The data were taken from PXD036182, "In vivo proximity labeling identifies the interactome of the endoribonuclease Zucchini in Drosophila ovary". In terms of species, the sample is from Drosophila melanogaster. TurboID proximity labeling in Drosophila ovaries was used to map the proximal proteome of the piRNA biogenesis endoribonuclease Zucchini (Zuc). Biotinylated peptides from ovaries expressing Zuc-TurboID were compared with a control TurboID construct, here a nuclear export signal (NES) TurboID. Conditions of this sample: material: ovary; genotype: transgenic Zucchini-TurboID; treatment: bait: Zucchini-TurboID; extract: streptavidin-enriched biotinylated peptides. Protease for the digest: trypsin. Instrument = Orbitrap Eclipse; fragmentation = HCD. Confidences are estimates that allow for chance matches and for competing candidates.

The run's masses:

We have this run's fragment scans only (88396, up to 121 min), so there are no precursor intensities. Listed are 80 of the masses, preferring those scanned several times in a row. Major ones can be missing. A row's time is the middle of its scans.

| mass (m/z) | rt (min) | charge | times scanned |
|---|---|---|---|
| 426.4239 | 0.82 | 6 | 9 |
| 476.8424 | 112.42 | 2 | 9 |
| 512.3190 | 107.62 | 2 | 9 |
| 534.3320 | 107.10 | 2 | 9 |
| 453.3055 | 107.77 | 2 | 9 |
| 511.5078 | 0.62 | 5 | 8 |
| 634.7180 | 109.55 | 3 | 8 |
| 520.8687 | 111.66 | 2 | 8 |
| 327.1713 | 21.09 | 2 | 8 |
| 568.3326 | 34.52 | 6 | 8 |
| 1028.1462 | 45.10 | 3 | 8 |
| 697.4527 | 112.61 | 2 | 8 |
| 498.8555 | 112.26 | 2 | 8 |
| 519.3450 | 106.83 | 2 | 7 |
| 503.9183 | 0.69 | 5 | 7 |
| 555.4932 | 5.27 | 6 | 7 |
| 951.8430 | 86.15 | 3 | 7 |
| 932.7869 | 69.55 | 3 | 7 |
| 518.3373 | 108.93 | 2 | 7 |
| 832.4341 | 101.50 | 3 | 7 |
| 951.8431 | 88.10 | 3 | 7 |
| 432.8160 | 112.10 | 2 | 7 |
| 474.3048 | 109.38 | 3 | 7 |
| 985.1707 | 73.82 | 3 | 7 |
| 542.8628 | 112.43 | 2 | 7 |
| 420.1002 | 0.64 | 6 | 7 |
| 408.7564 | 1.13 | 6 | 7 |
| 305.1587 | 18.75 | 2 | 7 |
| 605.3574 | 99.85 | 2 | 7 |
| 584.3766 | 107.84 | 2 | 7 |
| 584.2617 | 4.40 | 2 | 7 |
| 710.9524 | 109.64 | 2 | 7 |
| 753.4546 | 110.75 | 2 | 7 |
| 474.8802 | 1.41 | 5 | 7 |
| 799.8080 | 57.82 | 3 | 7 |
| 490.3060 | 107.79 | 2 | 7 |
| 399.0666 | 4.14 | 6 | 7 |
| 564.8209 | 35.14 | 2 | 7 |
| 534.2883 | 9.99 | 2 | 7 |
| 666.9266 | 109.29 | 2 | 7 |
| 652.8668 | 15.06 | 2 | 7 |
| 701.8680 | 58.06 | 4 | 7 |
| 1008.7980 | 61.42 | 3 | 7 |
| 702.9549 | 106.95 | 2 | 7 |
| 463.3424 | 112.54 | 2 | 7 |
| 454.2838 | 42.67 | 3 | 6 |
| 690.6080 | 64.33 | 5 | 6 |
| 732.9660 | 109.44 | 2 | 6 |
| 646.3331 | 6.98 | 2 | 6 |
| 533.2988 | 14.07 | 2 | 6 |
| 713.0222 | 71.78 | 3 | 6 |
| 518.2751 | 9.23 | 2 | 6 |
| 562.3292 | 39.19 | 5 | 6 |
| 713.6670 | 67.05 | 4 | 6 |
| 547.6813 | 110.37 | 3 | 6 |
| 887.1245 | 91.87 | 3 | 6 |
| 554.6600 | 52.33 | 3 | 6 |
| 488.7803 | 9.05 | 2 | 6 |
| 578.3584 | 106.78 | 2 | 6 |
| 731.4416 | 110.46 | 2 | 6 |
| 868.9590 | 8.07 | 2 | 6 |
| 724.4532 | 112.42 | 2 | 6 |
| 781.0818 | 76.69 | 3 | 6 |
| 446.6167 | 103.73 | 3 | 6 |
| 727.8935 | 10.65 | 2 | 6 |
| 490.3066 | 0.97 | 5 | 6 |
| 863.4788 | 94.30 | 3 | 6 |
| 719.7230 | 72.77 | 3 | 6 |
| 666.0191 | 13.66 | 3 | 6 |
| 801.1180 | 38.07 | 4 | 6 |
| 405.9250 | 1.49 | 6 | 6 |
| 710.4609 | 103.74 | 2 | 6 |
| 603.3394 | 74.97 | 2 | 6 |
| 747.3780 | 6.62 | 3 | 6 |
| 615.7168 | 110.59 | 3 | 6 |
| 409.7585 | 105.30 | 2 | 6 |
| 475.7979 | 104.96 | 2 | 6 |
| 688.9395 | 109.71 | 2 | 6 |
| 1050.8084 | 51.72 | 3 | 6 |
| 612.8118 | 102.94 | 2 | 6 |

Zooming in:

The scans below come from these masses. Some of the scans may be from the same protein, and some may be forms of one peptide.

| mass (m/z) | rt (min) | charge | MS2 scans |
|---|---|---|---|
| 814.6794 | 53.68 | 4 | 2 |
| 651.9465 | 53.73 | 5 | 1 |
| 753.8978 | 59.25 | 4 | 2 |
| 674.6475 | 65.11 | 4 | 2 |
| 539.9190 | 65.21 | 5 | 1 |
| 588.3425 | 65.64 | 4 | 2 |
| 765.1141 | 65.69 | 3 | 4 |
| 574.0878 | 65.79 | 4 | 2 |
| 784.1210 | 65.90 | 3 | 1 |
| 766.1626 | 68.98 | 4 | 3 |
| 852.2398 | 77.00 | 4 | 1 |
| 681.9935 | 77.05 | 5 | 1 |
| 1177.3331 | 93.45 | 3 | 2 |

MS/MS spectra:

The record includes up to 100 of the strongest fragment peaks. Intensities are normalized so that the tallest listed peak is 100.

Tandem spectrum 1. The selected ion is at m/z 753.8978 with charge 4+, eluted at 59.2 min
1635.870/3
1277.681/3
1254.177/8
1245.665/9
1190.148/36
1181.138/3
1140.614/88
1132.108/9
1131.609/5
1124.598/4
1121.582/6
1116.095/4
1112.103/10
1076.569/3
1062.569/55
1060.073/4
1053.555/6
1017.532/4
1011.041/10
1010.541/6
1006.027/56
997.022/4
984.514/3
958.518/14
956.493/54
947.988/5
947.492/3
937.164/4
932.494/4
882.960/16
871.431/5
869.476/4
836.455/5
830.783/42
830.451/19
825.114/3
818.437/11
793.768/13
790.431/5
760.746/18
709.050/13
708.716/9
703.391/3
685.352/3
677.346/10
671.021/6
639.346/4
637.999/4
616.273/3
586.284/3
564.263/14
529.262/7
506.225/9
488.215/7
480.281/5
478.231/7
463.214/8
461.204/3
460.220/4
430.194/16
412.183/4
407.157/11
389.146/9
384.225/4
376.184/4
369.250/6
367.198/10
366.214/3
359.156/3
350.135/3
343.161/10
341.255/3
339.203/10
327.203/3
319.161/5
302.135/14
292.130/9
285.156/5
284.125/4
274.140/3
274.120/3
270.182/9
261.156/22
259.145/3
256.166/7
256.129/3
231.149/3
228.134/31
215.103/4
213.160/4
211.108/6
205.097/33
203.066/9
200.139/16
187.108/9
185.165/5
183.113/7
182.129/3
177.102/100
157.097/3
Peptide call: GFSDVQVGVIVFEETKRYPALLTSDGGK
Confidence in the match: very high
Not ruled out: n/a
Explained peaks: a2 at 177.102; y21++ at 1140.614; y18++ at 1006.027; y19++ at 1062.569; y17++ at 956.493; y22++ at 1190.148; b2 at 205.097; VQ internal at 228.134; y3 at 261.156; y21+++ at 760.746; SDVQ internal at 430.194; y16++ at 882.960; VQ-CO internal at 200.139; y6 at 564.263; SDV internal at 302.135; y10 at 958.518; y19+++ isotope at 709.050; y22+++ at 793.768; y15++ at 818.437; b4 at 407.157; y20++ at 1112.103; y7 at 677.346; DVQ internal at 343.161; b3 at 292.130; b4-H2O at 389.146; b5 at 506.225; GVI internal at 270.182; y23-NH3++ at 1245.665; y21-NH3++ at 1132.108; y2-NH3 at 187.108; SD internal at 203.066; y19+++ at 708.716; y23++ at 1254.177; y5 at 463.214; VGV internal at 256.166; a5 at 478.231; b5-H2O at 488.215; y11 at 1121.582; y18+++ at 671.021; VGVI internal at 369.250; y19-H2O++ at 1053.555; y21-H2O++ at 1131.609; VI-CO internal at 185.165; y17-NH3++ at 947.988; y8 at 790.431; b9-H2O at 871.431; y23+++ at 836.455; QVG internal at 285.156; y18-H2O++ at 997.022; y12++ at 639.346; VQVG internal at 384.225; DV internal at 215.103; y4 at 376.184; y24+++ at 869.476; y17+++ at 637.999; VI internal at 213.160; SDV-H2O internal at 284.125; y12 at 1277.681; y17-H2O++ at 947.492; y13++ at 703.391; y4-NH3 at 359.156; b6-H2O at 616.273; y22-H2O++ at 1181.138; y15 at 1635.870; FSD internal at 350.135; VG internal at 157.097; VQV internal at 327.203; b10-H2O at 984.514; b3-H2O at 274.120

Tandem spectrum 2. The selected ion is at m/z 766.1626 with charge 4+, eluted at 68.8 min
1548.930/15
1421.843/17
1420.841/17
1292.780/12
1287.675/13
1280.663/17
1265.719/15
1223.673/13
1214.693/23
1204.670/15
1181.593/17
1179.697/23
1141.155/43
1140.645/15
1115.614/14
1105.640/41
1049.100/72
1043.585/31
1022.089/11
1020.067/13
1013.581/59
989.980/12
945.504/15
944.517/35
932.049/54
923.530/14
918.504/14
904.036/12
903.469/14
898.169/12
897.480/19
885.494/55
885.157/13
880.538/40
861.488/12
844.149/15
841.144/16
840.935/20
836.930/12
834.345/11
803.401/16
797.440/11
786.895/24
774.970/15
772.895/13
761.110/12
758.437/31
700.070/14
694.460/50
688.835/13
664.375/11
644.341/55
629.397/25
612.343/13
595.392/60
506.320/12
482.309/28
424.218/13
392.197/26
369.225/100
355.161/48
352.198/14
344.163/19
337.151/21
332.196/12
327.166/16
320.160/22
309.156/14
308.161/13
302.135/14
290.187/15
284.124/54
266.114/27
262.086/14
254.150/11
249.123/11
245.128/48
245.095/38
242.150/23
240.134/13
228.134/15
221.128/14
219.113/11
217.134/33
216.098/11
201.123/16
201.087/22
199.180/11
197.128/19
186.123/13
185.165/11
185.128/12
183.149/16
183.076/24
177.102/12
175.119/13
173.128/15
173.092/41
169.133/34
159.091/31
Peptide call: EATAC(+57.02)TFALAYGSAVKQINK(+57.02)WVLLPPR
Confidence in the match: moderate
Not ruled out: n/a
Explained peaks: y3 at 369.225; y18++ at 1049.100; y5 at 595.392; y17++ at 1013.581; b3-H2O at 284.124; y16++ at 932.049; y6 at 694.460; b4-H2O at 355.161; y20++ at 1141.155; a2 at 173.092; y19++ at 1105.640; y7 at 880.538; immonium W at 159.091; y4 at 482.309; b2-H2O at 183.076; y21++ at 1214.693; y9 at 1179.697; QI internal at 242.150; TFA internal at 320.160; b2 at 201.087; y11 isotope at 1421.843; y11 at 1420.841; y12++ at 774.970; y12 at 1548.930; IN internal at 228.134; C(+57.02)T internal at 262.086; y3-NH3 at 352.198; b3 at 302.135; y16-NH3++ at 923.530; TF-CO internal at 221.128; y1 at 175.119; y20+++ at 761.110; FAL internal at 332.196; AL internal at 185.128; y10 at 1292.780; b19-H2O++ at 989.980; GSA internal at 216.098; FA internal at 219.113; b8-H2O at 834.345; TF internal at 249.123

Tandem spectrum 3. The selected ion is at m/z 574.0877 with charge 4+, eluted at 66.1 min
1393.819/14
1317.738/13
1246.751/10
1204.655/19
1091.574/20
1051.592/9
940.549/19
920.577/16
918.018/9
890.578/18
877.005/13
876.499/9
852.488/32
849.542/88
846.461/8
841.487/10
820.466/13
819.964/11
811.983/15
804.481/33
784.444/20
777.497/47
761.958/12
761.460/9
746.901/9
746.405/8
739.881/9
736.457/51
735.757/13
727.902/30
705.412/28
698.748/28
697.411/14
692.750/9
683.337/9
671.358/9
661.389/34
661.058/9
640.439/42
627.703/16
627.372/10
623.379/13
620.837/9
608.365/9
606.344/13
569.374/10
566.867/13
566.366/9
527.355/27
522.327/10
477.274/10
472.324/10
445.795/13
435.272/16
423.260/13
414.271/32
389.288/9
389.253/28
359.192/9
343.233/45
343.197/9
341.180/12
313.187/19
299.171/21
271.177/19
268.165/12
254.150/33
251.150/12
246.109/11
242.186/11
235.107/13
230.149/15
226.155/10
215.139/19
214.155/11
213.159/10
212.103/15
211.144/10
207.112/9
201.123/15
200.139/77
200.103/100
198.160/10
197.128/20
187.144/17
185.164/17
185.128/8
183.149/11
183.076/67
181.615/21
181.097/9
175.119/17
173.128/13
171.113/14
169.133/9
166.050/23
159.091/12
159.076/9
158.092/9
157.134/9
Peptide call: AQLTGSITKFDGALIHLIAPVK
Confidence in the match: very high
Not ruled out: n/a
Explained peaks: b2 at 200.103; b2-NH3 at 183.076; y7 at 777.497; y3 at 343.233; y6 at 640.439; y4 at 414.271; y7++ at 389.253; y20+++ at 698.748; y5 at 527.355; b3 at 313.187; y8 at 890.578; ALIH internal at 435.272; y15++ at 811.983; y13 at 1393.819; y13++ at 697.411; y8++ at 445.795; y11++ isotope at 566.867; y14++ isotope at 761.958; APV internal at 268.165; TGS internal at 246.109; y12 at 1246.751; y17+++ at 608.365; y19+++ at 661.058; y11++ at 566.366; y14++ at 761.460; LTGS internal at 359.192; QLT internal at 343.197

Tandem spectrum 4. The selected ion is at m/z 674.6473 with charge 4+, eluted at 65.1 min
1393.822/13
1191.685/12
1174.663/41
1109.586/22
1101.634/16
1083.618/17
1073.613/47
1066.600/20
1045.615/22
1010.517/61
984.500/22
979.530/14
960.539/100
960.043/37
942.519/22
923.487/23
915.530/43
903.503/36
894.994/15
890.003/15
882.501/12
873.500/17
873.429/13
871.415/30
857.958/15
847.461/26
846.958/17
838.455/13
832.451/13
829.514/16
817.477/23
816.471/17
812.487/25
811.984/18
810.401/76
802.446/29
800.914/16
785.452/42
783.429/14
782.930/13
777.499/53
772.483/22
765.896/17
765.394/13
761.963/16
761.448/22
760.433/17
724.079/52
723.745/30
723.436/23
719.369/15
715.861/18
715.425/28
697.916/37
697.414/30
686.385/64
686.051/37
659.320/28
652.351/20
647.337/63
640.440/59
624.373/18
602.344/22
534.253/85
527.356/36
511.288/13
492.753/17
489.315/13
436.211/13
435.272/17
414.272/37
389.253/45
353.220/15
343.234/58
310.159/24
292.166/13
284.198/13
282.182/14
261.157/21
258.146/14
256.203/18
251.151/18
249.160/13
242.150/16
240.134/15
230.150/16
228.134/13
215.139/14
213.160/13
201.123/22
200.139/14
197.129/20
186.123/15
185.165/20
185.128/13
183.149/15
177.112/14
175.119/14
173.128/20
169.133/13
Compared with scan 3, the neutral mass is about 402.24 Da heavier. Recurring here: scan 3's y4, y5, y6, y7, y7++, y13, y13++ and y15++. Moved by the same mass: scan 3's b2 to 602.344 (b5 here), b3 to 715.425 (b6 here).
Peptide call: FVRAQLTGSITKFDGALIHLIAPVK
Confidence in the match: very high
Not ruled out: n/a
Explained peaks: b19+++ isotope at 686.385; y6 at 640.440; y3 at 343.234; y7 at 777.499; b20+++ isotope at 724.079; b10 at 1073.613; y7++ at 389.253; b11 at 1174.663; y13++ isotope at 697.916; y4 at 414.272; b19+++ at 686.051; b18++ at 960.043; b17++ at 903.503; y5 at 527.356; b20+++ at 723.745; y13++ at 697.414; b6 at 715.425; b16++ isotope at 847.461; y15++ isotope at 812.487; b23+++ at 817.477; b9-H2O at 942.519; b5 at 602.344; a10 at 1045.615; y15++ at 811.984; b16++ at 846.958; ALIH internal at 435.272; b8 at 873.500; b7 at 816.471; GAL internal at 242.150; GSI-H2O internal at 240.134; b17-NH3++ at 894.994; b14++ isotope at 783.429; GSI internal at 258.146; IAP internal at 282.182; y13 at 1393.822; b14++ at 782.930
Further peaks fit a co-eluting peptide: YKPGVVSALVSLYLGTDNK (3+, m/z 675.37): y2 at 261.157; b2 at 292.166; y5 at 534.253; y6 at 647.337; b8 at 802.446; y7 at 810.401; b9 at 915.530; y8 at 923.487; y9 at 1010.517; b11 at 1101.634; y10 at 1109.586

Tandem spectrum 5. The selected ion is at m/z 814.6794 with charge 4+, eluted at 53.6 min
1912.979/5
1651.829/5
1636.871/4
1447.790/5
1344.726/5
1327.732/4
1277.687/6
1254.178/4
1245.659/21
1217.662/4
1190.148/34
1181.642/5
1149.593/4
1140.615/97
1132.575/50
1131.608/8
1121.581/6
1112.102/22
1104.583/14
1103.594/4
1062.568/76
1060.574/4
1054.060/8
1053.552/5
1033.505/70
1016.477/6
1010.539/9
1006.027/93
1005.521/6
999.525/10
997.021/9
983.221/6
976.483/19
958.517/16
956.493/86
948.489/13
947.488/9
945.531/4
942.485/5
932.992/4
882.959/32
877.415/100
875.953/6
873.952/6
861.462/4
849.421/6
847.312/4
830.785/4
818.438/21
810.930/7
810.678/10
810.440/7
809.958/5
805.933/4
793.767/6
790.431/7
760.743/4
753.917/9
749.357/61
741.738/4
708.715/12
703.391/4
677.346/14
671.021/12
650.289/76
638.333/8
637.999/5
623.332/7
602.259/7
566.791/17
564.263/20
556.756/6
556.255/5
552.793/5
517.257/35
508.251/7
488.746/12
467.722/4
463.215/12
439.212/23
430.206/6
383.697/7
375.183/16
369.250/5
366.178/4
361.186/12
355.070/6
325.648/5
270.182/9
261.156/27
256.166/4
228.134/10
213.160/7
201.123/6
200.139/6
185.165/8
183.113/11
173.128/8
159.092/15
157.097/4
Against scan 1, the neutral mass is about 243.13 Da heavier. Shared peaks include that scan's y19++, y19+++, y20++, y21++, y21+++, y22++, y22+++ and y23++. Moved by the same mass: scan 1's b4 to 650.289 (b6 here), b5 to 749.357 (b7 here).
Peptide call: SRGFSDVQVGVIVFEETKRYPALLTSDGGK
Confidence in the match: very high
Not ruled out: n/a
Explained peaks: b8 at 877.415; y21++ at 1140.615; y18++ at 1006.027; y17++ at 956.493; y19++ at 1062.568; b6 at 650.289; b10 at 1033.505; b7 at 749.357; b11 at 1132.575; b10++ at 517.257; y22++ at 1190.148; y16++ at 882.959; y3 at 261.156; b8++ at 439.212; y20++ at 1112.102; y15++ at 818.438; b12 at 1245.659; y6 at 564.263; b9 at 976.483; b11++ at 566.791; y10 at 958.517; b7++ at 375.183; y7 at 677.346; a11 at 1104.583; a9 at 948.489; y18+++ at 671.021; y5 at 463.215; b9++ at 488.746; y19+++ at 708.715; VQ internal at 228.134; y14++ at 753.917; y18-H2O++ at 997.021; GVI internal at 270.182; y17-H2O++ at 947.488; y17+++ isotope at 638.333; y19-NH3++ at 1054.060; y21-H2O++ at 1131.608; VI-CO internal at 185.165; b10-H2O++ at 508.251; y8 at 790.431; b15++ at 810.930; b12++ at 623.332; VI internal at 213.160; b8-H2O++ at 430.206; y11 at 1121.581; a8 at 849.421; b10-NH3 at 1016.477; VQ-CO internal at 200.139; y22+++ at 793.767; y12 at 1277.687; y16-H2O++ at 873.952; VGVI internal at 369.250; b13 at 1344.726; y17+++ at 637.999; y22-NH3++ at 1181.642; b6++ at 325.648; y23++ at 1254.178; VGV internal at 256.166; y21+++ at 760.743; y9 at 861.462; VG internal at 157.097; a12 at 1217.662; y13++ at 703.391; y20+++ at 741.738; b7-H2O++ at 366.178; b20++ at 1149.593

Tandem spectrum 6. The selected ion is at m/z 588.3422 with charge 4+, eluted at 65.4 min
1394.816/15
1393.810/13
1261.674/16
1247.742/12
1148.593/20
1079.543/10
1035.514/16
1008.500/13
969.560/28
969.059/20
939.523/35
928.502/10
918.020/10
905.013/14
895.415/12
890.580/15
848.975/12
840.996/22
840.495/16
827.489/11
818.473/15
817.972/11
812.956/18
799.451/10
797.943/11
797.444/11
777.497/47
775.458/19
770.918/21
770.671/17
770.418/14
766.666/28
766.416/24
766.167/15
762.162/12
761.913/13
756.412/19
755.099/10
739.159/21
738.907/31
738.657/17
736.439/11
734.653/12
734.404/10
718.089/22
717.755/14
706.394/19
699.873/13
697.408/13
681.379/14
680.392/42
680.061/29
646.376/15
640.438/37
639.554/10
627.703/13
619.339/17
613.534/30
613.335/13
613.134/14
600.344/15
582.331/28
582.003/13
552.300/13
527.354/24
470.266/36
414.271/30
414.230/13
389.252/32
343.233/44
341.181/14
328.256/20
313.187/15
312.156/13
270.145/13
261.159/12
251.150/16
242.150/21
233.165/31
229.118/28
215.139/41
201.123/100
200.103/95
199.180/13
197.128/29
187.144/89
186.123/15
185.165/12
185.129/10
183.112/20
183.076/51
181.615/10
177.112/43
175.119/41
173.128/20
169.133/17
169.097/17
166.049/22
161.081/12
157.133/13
Against scan 3, the neutral mass is about 57.02 Da heavier. The peaks in common include that scan's y4, y5, y6, y7, y7++, y8, y13 and y13++. Shifted by that mass, divided by the ion's charge: that scan's y15++ to 840.495, y19+++ to 680.061, y20+++ to 717.755.
Peptide call: AQLTGSITK(+57.02)FDGALIHLIAPVK
Confidence in the match: moderate
Not ruled out: n/a
Explained peaks: b2 at 200.103; b2-NH3 at 183.076; y7 at 777.497; y3 at 343.233; y19+++ isotope at 680.392; y6 at 640.438; b9-H2O++ at 470.266; b9-H2O at 939.523; y7++ at 389.252; y4 at 414.271; y19+++ at 680.061; y5 at 527.354; y15++ isotope at 840.996; y20+++ isotope at 718.089; GAL internal at 242.150; y15++ at 840.495; y8 at 890.580; b3 at 313.187; y13 isotope at 1394.816; y20+++ at 717.755; y13++ at 697.408; b4 at 414.230; y13 at 1393.810

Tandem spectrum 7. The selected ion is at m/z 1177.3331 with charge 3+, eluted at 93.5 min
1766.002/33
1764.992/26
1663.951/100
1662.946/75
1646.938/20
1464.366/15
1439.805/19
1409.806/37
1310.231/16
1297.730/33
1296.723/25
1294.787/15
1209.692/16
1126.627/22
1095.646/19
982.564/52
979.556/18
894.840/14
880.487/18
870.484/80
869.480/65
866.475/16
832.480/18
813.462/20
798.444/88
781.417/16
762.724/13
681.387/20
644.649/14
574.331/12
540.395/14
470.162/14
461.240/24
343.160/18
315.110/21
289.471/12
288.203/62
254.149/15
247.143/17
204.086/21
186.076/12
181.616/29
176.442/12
Peptide call: LPNNKVDVVFVVDINVTPGVLSNLIAPAINDIR as its M+1 isotope
Confidence in the match: high
Not ruled out: n/a
Explained peaks: y16 isotope at 1663.951; y7 at 798.444; y8 isotope at 870.484; y16 at 1662.946; y8 at 869.480; y2 at 288.203; y9 at 982.564; y13 at 1409.806; y12 isotope at 1297.730; precursor++ at 1764.992; y12 at 1296.723; DVVF internal at 461.240; b10 at 1126.627; y10 at 1095.646; b9 at 979.556; b8 at 880.487; DIN internal at 343.160; VF internal at 247.143; y11 at 1209.692; b7 at 781.417; PGV internal at 254.149

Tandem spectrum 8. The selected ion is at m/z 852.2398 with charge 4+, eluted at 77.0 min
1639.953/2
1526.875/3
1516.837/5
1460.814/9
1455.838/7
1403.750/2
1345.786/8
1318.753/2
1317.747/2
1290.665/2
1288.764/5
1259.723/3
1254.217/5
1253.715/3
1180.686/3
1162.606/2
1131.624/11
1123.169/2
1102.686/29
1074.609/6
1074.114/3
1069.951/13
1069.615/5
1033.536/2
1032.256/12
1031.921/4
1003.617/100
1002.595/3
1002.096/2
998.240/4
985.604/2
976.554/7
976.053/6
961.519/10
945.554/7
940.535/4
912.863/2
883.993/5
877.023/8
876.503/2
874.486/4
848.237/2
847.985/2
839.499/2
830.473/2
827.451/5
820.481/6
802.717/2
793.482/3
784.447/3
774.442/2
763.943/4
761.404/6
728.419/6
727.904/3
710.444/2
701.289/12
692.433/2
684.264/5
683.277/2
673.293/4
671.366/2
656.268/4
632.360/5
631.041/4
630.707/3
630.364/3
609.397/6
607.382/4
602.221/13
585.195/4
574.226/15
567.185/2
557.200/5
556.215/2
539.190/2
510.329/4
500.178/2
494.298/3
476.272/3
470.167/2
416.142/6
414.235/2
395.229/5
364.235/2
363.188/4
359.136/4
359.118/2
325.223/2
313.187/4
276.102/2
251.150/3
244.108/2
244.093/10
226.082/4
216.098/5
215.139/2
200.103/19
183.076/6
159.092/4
Against scan 3, this peptide measures about 1112.61 Da heavier. Shared peaks include scan 3's b2 and b3. Moved by the same mass, divided by the ion's charge: scan 3's y3 to 1455.838 (y14 here), y4 to 1526.875 (y15 here), y5 to 1639.953 (y16 here), y7++ to 945.554 (y18++ here), y8++ to 1002.096 (y19++ here).
Peptide call: AQLTGSITKFDGALIHLIAPVKGLSLEGVLSEK
Confidence in the match: very high
Not ruled out: n/a
Explained peaks: b2 at 200.103; y31+++ isotope at 1069.951; y30+++ isotope at 1032.256; y11 at 1131.624; y9 at 961.519; y17++ at 877.023; b19++ isotope at 976.554; y14 at 1455.838; y18++ at 945.554; y10 at 1074.609; y7 at 761.404; b2-NH3 at 183.076; y14++ at 728.419; y16++ at 820.481; b19++ at 976.053; y31+++ at 1069.615; b16++ at 827.451; y6 at 632.360; y24++ isotope at 1254.217; b17++ at 883.993; b15 at 1516.837; y30+++ at 1031.921; b3 at 313.187; y3 at 363.188; b18++ at 940.535; y8 at 874.486; y29+++ at 998.240; y15++ at 763.943; y18+++ isotope at 631.041; y15 at 1526.875; y12++ at 630.364; y4 at 476.272; b21++ at 1074.114; y19++ isotope at 1002.595; y18+++ at 630.707; y12 at 1259.723; y24++ at 1253.715; precursor-NH3++++ isotope at 848.237; y16 at 1639.953; b4 at 414.235; LIH internal at 364.235; b14 at 1403.750; precursor-NH3++++ at 847.985; b11 at 1162.606; b13 at 1290.665; y19++ at 1002.096; PVK internal at 325.223; b7 at 671.366
Further peaks fit a co-eluting peptide: NEDGWVPLSVLVTFK (2+, m/z 852.45): b2 at 244.093; b3 at 359.118; y3 at 395.229; b4 at 416.142; y4 at 494.298; b5 at 602.221; y5 at 607.382; b6 at 701.289; y7 at 793.482; y9 at 1003.617; y10 at 1102.686; y11 at 1288.764; y12 at 1345.786; y13 at 1460.814

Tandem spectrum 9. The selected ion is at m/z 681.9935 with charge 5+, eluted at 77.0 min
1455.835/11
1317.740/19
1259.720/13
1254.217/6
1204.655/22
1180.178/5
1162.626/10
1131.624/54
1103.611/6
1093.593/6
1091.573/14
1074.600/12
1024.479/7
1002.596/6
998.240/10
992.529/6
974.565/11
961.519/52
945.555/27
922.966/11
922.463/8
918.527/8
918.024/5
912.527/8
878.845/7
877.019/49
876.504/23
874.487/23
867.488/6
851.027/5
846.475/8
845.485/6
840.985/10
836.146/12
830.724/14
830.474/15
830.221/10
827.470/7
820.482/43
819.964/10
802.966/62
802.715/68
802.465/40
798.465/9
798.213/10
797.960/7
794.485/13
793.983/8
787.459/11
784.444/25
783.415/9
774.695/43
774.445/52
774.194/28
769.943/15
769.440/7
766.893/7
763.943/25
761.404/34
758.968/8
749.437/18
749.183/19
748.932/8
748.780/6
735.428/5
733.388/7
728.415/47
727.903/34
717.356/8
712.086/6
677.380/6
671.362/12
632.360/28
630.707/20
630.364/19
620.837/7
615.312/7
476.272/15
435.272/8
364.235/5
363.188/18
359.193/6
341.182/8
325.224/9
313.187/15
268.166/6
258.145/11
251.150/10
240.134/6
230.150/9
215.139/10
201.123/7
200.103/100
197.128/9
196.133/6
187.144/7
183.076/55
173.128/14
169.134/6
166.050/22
Same neutral mass as scan 8, at another charge and at about the same time. The peaks in common include scan 8's y12++, y14, y15++, y16++, y17++, y18++, y18+++ and y29+++.
Peptide call: AQLTGSITKFDGALIHLIAPVKGLSLEGVLSEK
Confidence in the match: very high
Not ruled out: n/a
Explained peaks: b2 at 200.103; b2-NH3 at 183.076; y11 at 1131.624; y9 at 961.519; y17++ at 877.019; y16++ at 820.482; y7 at 761.404; y6 at 632.360; y18++ at 945.555; y15++ at 763.943; y8 at 874.487; y18+++ at 630.707; y12++ at 630.364; y3 at 363.188; y4 at 476.272; b3 at 313.187; SI-CO internal at 173.128; y12 at 1259.720; y10 at 1074.600; y24+++ at 836.146; y14 at 1455.835; y2-H2O at 258.145; LT internal at 215.139; y29+++ at 998.240; IH internal at 251.150; PVK internal at 325.224; TK internal at 230.150; PV internal at 197.128; y26+++ at 912.527; ALIH internal at 435.272; SI internal at 201.123; LT-CO internal at 187.144; y25+++ at 878.845; y22+++ at 748.780; LTGS internal at 359.193; APV internal at 268.166; PV-CO internal at 169.134; LIH internal at 364.235; y23++ at 1180.178

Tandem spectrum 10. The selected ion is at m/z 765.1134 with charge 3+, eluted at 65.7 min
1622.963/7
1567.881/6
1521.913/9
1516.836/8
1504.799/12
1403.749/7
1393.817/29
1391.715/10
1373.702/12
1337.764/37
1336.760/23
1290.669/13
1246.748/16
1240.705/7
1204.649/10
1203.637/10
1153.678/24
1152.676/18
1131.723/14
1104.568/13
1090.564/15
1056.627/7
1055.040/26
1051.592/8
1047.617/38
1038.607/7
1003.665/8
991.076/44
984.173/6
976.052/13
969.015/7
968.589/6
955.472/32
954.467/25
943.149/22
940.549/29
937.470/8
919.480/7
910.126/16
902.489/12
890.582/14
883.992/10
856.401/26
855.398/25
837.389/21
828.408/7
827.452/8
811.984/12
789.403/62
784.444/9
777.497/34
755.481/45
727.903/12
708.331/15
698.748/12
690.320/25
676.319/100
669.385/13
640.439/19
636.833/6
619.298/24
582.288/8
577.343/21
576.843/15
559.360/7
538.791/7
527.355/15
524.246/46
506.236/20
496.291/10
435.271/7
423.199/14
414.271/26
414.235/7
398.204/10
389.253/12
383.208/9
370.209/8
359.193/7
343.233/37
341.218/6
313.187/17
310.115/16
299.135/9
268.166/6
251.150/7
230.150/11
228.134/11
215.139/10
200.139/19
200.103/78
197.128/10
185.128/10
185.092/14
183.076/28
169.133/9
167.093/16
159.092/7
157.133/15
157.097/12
The same neutral mass as scan 3, at another charge and at about the same time. Shared peaks include scan 3's y6, y7, y7++, y8, y12, y13, y15++ and y20+++.
Peptide call: AQLTGSITKFDGALIHLIAPVK
Confidence in the match: very high
Not ruled out: n/a
Explained peaks: b2 at 200.103; y19++ at 991.076; y20++ at 1047.617; y3 at 343.233; y7 at 777.497; y13 at 1393.817; b2-NH3 at 183.076; y4 at 414.271; y6 at 640.439; b3 at 313.187; y12 at 1246.748; y5 at 527.355; y8 at 890.582; y11 at 1131.723; b13 at 1290.669; b19++ at 976.052; y7++ at 389.253; y15++ at 811.984; y20+++ at 698.748; b17++ at 883.992; y14 at 1521.913; b15 at 1516.836; b16++ at 827.452; y9 at 1003.665; b14 at 1403.749; y15 at 1622.963; y20-H2O++ at 1038.607; b4 at 414.235; ALIH internal at 435.271; LTGS internal at 359.193; b13-H2O++ at 636.833; APV internal at 268.166

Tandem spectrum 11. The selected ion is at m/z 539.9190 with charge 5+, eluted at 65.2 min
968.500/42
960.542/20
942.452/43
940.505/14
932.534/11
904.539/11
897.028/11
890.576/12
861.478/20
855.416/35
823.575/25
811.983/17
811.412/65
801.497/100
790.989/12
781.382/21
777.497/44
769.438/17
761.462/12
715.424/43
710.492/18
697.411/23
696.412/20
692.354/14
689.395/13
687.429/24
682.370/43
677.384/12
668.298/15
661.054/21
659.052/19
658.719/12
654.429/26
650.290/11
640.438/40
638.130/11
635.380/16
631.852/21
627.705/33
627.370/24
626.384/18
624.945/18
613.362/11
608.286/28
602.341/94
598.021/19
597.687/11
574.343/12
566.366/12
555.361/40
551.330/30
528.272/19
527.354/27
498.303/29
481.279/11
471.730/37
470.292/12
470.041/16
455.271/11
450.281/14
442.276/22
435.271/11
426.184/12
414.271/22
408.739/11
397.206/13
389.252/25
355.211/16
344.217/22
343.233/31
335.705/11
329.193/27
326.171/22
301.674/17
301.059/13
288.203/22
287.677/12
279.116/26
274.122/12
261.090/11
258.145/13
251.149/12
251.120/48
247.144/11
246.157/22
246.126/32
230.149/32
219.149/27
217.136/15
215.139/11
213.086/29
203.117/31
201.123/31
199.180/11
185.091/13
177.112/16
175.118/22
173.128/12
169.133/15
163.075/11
The same neutral mass as scan 4, at another charge and at about the same time. The peaks in common include scan 4's y3, y4, y5, y6, y7, y7++, y13++ and y15++.
Peptide call: FVRAQLTGSITKFDGALIHLIAPVK
Confidence in the match: very high
Not ruled out: n/a
Explained peaks: b5 at 602.341; y7 at 777.497; b6 at 715.424; y6 at 640.438; y18+++ isotope at 627.705; y3 at 343.233; y5 at 527.354; a2 at 219.149; y7++ at 389.252; a6 at 687.429; y18+++ at 627.370; y13++ at 697.411; y4 at 414.271; y19+++ at 661.054; y15++ at 811.983; b5++ at 301.674; GSI internal at 258.145; y11++ at 566.366; a5 at 574.343; y8 at 890.576; y14++ at 761.462; ALIH internal at 435.271; b2 at 247.144; b7++ at 408.739; VRAQ internal at 455.271
Further peaks fit a co-eluting peptide: ETHQTALIGMLVASATKDLR (4+, m/z 539.54): y1 at 175.118; y2 at 288.203; b6 at 668.298; b7 at 781.382; y8 at 861.478; y9 at 960.542

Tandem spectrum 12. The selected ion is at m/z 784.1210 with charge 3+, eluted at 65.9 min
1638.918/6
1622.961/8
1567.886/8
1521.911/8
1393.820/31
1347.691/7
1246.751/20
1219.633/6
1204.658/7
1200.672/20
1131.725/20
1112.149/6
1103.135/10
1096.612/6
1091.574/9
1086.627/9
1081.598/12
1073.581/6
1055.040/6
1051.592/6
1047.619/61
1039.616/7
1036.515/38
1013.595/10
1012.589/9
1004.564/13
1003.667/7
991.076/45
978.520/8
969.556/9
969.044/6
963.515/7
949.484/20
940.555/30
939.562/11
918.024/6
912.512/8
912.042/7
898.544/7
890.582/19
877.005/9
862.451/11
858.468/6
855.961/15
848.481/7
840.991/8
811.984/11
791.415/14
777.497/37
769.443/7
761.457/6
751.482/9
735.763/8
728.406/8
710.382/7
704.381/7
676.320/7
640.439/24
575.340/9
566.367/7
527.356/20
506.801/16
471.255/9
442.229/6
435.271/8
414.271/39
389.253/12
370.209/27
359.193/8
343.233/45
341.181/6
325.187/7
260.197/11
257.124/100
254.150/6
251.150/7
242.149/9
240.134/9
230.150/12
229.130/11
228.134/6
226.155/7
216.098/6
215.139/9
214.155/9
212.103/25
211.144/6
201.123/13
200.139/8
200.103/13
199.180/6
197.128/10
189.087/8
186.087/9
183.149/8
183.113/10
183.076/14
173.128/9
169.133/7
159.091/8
Peptide call: (+57.02)-AQLTGSITKFDGALIHLIAPVK
Confidence in the match: very low
Not ruled out: n/a
Explained peaks: b2 at 257.124; y20++ at 1047.619; y19++ at 991.076; y3 at 343.233; y4 at 414.271; y7 at 777.497; y13 at 1393.820; y18++ at 940.555; b3 at 370.209; y6 at 640.439; y12 at 1246.751; y5 at 527.356; y11 at 1131.725; y8 at 890.582; b16++ at 855.961; b19++ at 1004.564; SI internal at 201.123; TK internal at 230.150; y7++ at 389.253; a2 at 229.130; y15++ at 811.984; y21-NH3++ at 1103.135; SI-H2O internal at 183.113; PV internal at 197.128; SI-CO internal at 173.128; QL internal at 242.149; QL-CO internal at 214.155; b4 at 471.255; LT internal at 215.139; ALIH internal at 435.271; y15 at 1622.961; LTGS internal at 359.193; b17++ at 912.512; y14 at 1521.911; b13 at 1347.691; PV-CO internal at 169.133; y11++ at 566.367; y9 at 1003.667; IH internal at 251.150; b7-H2O at 710.382; y17++ at 912.042; b18++ at 969.044; y14++ at 761.457; b11 at 1219.633

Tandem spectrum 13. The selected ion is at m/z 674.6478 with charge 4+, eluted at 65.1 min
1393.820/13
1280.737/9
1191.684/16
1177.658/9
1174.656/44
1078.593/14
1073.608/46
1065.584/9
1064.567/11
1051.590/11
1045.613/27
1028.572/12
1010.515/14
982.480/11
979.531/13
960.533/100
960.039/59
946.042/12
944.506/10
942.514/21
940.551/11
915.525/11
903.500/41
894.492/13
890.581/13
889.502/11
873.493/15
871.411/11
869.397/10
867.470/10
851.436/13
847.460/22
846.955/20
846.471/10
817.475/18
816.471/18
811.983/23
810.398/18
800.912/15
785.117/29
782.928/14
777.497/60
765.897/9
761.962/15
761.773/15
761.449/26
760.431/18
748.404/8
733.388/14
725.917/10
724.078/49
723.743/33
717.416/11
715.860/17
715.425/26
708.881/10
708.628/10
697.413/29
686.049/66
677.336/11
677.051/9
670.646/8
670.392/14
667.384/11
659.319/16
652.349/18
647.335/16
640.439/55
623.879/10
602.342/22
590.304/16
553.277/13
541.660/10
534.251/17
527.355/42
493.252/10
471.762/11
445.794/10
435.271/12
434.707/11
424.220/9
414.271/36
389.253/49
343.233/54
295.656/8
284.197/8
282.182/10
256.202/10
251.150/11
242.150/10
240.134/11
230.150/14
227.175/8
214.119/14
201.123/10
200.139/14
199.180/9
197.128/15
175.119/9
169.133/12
Same precursor as scan 4 and at about the same time. Shared peaks include that scan's y4, y5, y6, y7, y7++, y13, y13++ and y15++.
Peptide call: FVRAQLTGSITKFDGALIHLIAPVK
Confidence in the match: very high
Not ruled out: n/a
Explained peaks: b9 at 960.533; b19+++ at 686.049; y7 at 777.497; b18++ at 960.039; y6 at 640.439; y3 at 343.233; y7++ at 389.253; b20+++ isotope at 724.078; b10 at 1073.608; b11 at 1174.656; y5 at 527.355; b17++ at 903.500; y4 at 414.271; b20+++ at 723.743; y13++ at 697.413; b22+++ at 785.117; a10 at 1045.613; b6 at 715.425; y15++ at 811.983; b16++ isotope at 847.460; b5 at 602.342; b9-H2O at 942.514; b16++ at 846.955; b23+++ at 817.475; b7 at 816.471; PV internal at 197.128; b8 at 873.493; b14++ at 782.928; precursor-NH3++++ at 670.392; TK internal at 230.150; y8 at 890.581; y13 at 1393.820; b17-H2O++ at 894.492; PV-CO internal at 169.133; b19++ at 1028.572; ALIH internal at 435.271; y18++ at 940.551; b9-H2O++ at 471.762; IH internal at 251.150; y12++ at 623.879; SI internal at 201.123; y15+++ at 541.660; y8++ at 445.794; IAP internal at 282.182; QL internal at 242.150; LI-CO internal at 199.180; precursor-NH3++++ isotope at 670.646; LI internal at 227.175
Further peaks fit a co-eluting peptide: YKPGVVSALVSLYLGTDNK (3+, m/z 675.37): y5 at 534.251; y6 at 647.335; y7 at 810.398; b9 at 915.525; y9 at 1010.515

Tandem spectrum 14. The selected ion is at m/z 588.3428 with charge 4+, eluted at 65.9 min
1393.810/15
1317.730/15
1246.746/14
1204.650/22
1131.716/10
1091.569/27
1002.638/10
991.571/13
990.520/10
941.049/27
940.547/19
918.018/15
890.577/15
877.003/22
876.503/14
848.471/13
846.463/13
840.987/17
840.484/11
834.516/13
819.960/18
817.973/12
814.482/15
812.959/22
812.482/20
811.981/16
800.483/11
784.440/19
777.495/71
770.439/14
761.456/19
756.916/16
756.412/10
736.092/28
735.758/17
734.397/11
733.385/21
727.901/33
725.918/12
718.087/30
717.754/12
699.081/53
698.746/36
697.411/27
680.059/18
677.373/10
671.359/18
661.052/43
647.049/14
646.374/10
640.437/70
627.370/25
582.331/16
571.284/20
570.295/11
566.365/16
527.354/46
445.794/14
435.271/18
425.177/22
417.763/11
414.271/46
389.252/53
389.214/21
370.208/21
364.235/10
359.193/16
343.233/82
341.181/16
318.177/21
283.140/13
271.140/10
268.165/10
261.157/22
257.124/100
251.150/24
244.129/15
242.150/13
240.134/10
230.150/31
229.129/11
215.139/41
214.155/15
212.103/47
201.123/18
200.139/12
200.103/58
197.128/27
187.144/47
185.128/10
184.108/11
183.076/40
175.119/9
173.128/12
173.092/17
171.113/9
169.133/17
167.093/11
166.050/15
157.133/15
Peptide call: (+57.02)-AQLTGSITKFDGALIHLIAPVK
Confidence in the match: very low
Not ruled out: n/a
Explained peaks: b2 at 257.124; y3 at 343.233; y7 at 777.495; y6 at 640.437; y7++ at 389.252; y20+++ isotope at 699.081; y4 at 414.271; y5 at 527.354; y19+++ at 661.052; y20+++ at 698.746; y18++ isotope at 941.049; y13++ at 697.411; y18+++ at 627.370; b3 at 370.208; y15++ isotope at 812.482; y18++ at 940.547; y14++ at 761.456; ALIH internal at 435.271; LTGS internal at 359.193; y15++ at 811.981; y11++ at 566.365; y8 at 890.577; y13 at 1393.810; y12 at 1246.746; y8++ at 445.794; GAL internal at 242.150; a2 at 229.129; y11 at 1131.716; LIH internal at 364.235; APV internal at 268.165

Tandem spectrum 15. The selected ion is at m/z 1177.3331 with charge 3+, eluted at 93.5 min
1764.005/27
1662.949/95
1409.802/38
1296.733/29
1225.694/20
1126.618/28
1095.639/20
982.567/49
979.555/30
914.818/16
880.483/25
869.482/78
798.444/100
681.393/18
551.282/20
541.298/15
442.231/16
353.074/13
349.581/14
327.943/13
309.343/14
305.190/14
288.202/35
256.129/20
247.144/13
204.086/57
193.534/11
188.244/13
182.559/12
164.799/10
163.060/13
Peptide call: LPNNKVDVVFVVDINVTPGVLSNLIAPAINDIR as its M+1 isotope
Confidence in the match: high
Not ruled out: n/a
Explained peaks: y7 at 798.444; y16 at 1662.949; y8 at 869.482; y9 at 982.567; y13 at 1409.802; y2 at 288.202; b9 at 979.555; y12 at 1296.733; b10 at 1126.618; y17 at 1764.005; b8 at 880.483; y10 at 1095.639; TPG internal at 256.129; b11 at 1225.694; VDIN internal at 442.231; VF internal at 247.144

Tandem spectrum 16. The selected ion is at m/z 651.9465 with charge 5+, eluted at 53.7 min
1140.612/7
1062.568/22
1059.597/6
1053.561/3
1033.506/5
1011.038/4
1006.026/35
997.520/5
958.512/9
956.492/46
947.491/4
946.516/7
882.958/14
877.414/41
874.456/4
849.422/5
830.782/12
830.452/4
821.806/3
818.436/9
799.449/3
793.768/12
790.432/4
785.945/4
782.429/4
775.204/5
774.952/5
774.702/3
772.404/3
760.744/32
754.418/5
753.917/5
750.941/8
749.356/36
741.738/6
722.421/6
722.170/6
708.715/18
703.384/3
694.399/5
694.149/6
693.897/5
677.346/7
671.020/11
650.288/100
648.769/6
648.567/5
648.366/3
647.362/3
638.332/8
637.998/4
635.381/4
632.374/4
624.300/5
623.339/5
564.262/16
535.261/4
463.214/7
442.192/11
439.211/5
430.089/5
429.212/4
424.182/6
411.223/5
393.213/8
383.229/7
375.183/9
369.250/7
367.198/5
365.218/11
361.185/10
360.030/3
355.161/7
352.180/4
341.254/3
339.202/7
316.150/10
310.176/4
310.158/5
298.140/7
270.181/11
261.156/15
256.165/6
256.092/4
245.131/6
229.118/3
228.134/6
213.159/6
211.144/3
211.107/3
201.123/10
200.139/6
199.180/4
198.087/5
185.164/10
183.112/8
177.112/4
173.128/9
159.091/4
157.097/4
Same neutral mass as scan 5, in a different charge state and at about the same time. Recurring here: scan 5's y18++, y18+++, y19++, y19+++, y20+++, y21++, y21+++ and y22+++.
Peptide call: SRGFSDVQVGVIVFEETKRYPALLTSDGGK
Confidence in the match: very high
Not ruled out: n/a
Explained peaks: b6 at 650.288; y17++ at 956.492; b8 at 877.414; b7 at 749.356; y18++ at 1006.026; y21+++ at 760.744; y19++ at 1062.568; y19+++ at 708.715; y6 at 564.262; y3 at 261.156; y16++ at 882.958; y22+++ at 793.768; y18+++ at 671.020; GVI internal at 270.181; VI-CO internal at 185.164; y15++ at 818.436; b7++ at 375.183; y10 at 958.512; y17+++ isotope at 638.332; y21++ at 1140.612; y5 at 463.214; VGVI internal at 369.250; y7 at 677.346; VQ-CO internal at 200.139; VGV internal at 256.165; VI internal at 213.159; y20+++ at 741.738; VQ internal at 228.134; y14++ isotope at 754.418; a8 at 849.422; b8++ at 439.211; b10 at 1033.506; y18-NH3++ at 997.520; y14++ at 753.917; y17+++ at 637.998; y17-H2O++ at 947.491; b5 at 535.261; VG internal at 157.097; y8 at 790.432; y19-H2O++ at 1053.561

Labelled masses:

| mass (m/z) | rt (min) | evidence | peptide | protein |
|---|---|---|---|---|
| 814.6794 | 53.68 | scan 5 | SRGFSDVQVGVIVFEETKRYPALLTSDGGK | apolpp |
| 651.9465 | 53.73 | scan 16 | SRGFSDVQVGVIVFEETKRYPALLTSDGGK | apolpp |
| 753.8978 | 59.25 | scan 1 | GFSDVQVGVIVFEETKRYPALLTSDGGK | apolpp |
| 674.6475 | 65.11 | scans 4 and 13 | FVRAQLTGSITKFDGALIHLIAPVK | apolpp |
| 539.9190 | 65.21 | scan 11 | FVRAQLTGSITKFDGALIHLIAPVK | apolpp |
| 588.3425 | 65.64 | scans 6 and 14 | AQLTGSITK(+57.02)FDGALIHLIAPVK (uncertain) | apolpp, if the peptide is right |
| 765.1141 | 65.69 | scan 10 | AQLTGSITKFDGALIHLIAPVK | apolpp |
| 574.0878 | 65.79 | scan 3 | AQLTGSITKFDGALIHLIAPVK | apolpp |
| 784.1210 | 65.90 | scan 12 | (+57.02)-AQLTGSITKFDGALIHLIAPVK (only a guess) | apolpp, if the peptide is right |
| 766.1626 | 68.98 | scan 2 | EATAC(+57.02)TFALAYGSAVKQINK(+57.02)WVLLPPR (uncertain) | apolpp, if the peptide is right |
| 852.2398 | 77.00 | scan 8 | AQLTGSITKFDGALIHLIAPVKGLSLEGVLSEK | apolpp |
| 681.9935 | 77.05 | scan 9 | AQLTGSITKFDGALIHLIAPVKGLSLEGVLSEK | apolpp |
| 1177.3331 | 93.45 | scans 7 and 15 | LPNNKVDVVFVVDINVTPGVLSNLIAPAINDIR as its M+1 isotope | apolpp |

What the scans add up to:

- Scans 1, 3, 4, 5, 7, 8, 9, 10, 11, 13, 15 and 16: 6 peptides of Apolipophorins (apolpp, Q9V496). These scans cover residues 3054-3086, 3091-3120 and 3207-3242 of its 3351 residues. Scans 2, 6, 12 and 14 may belong here too.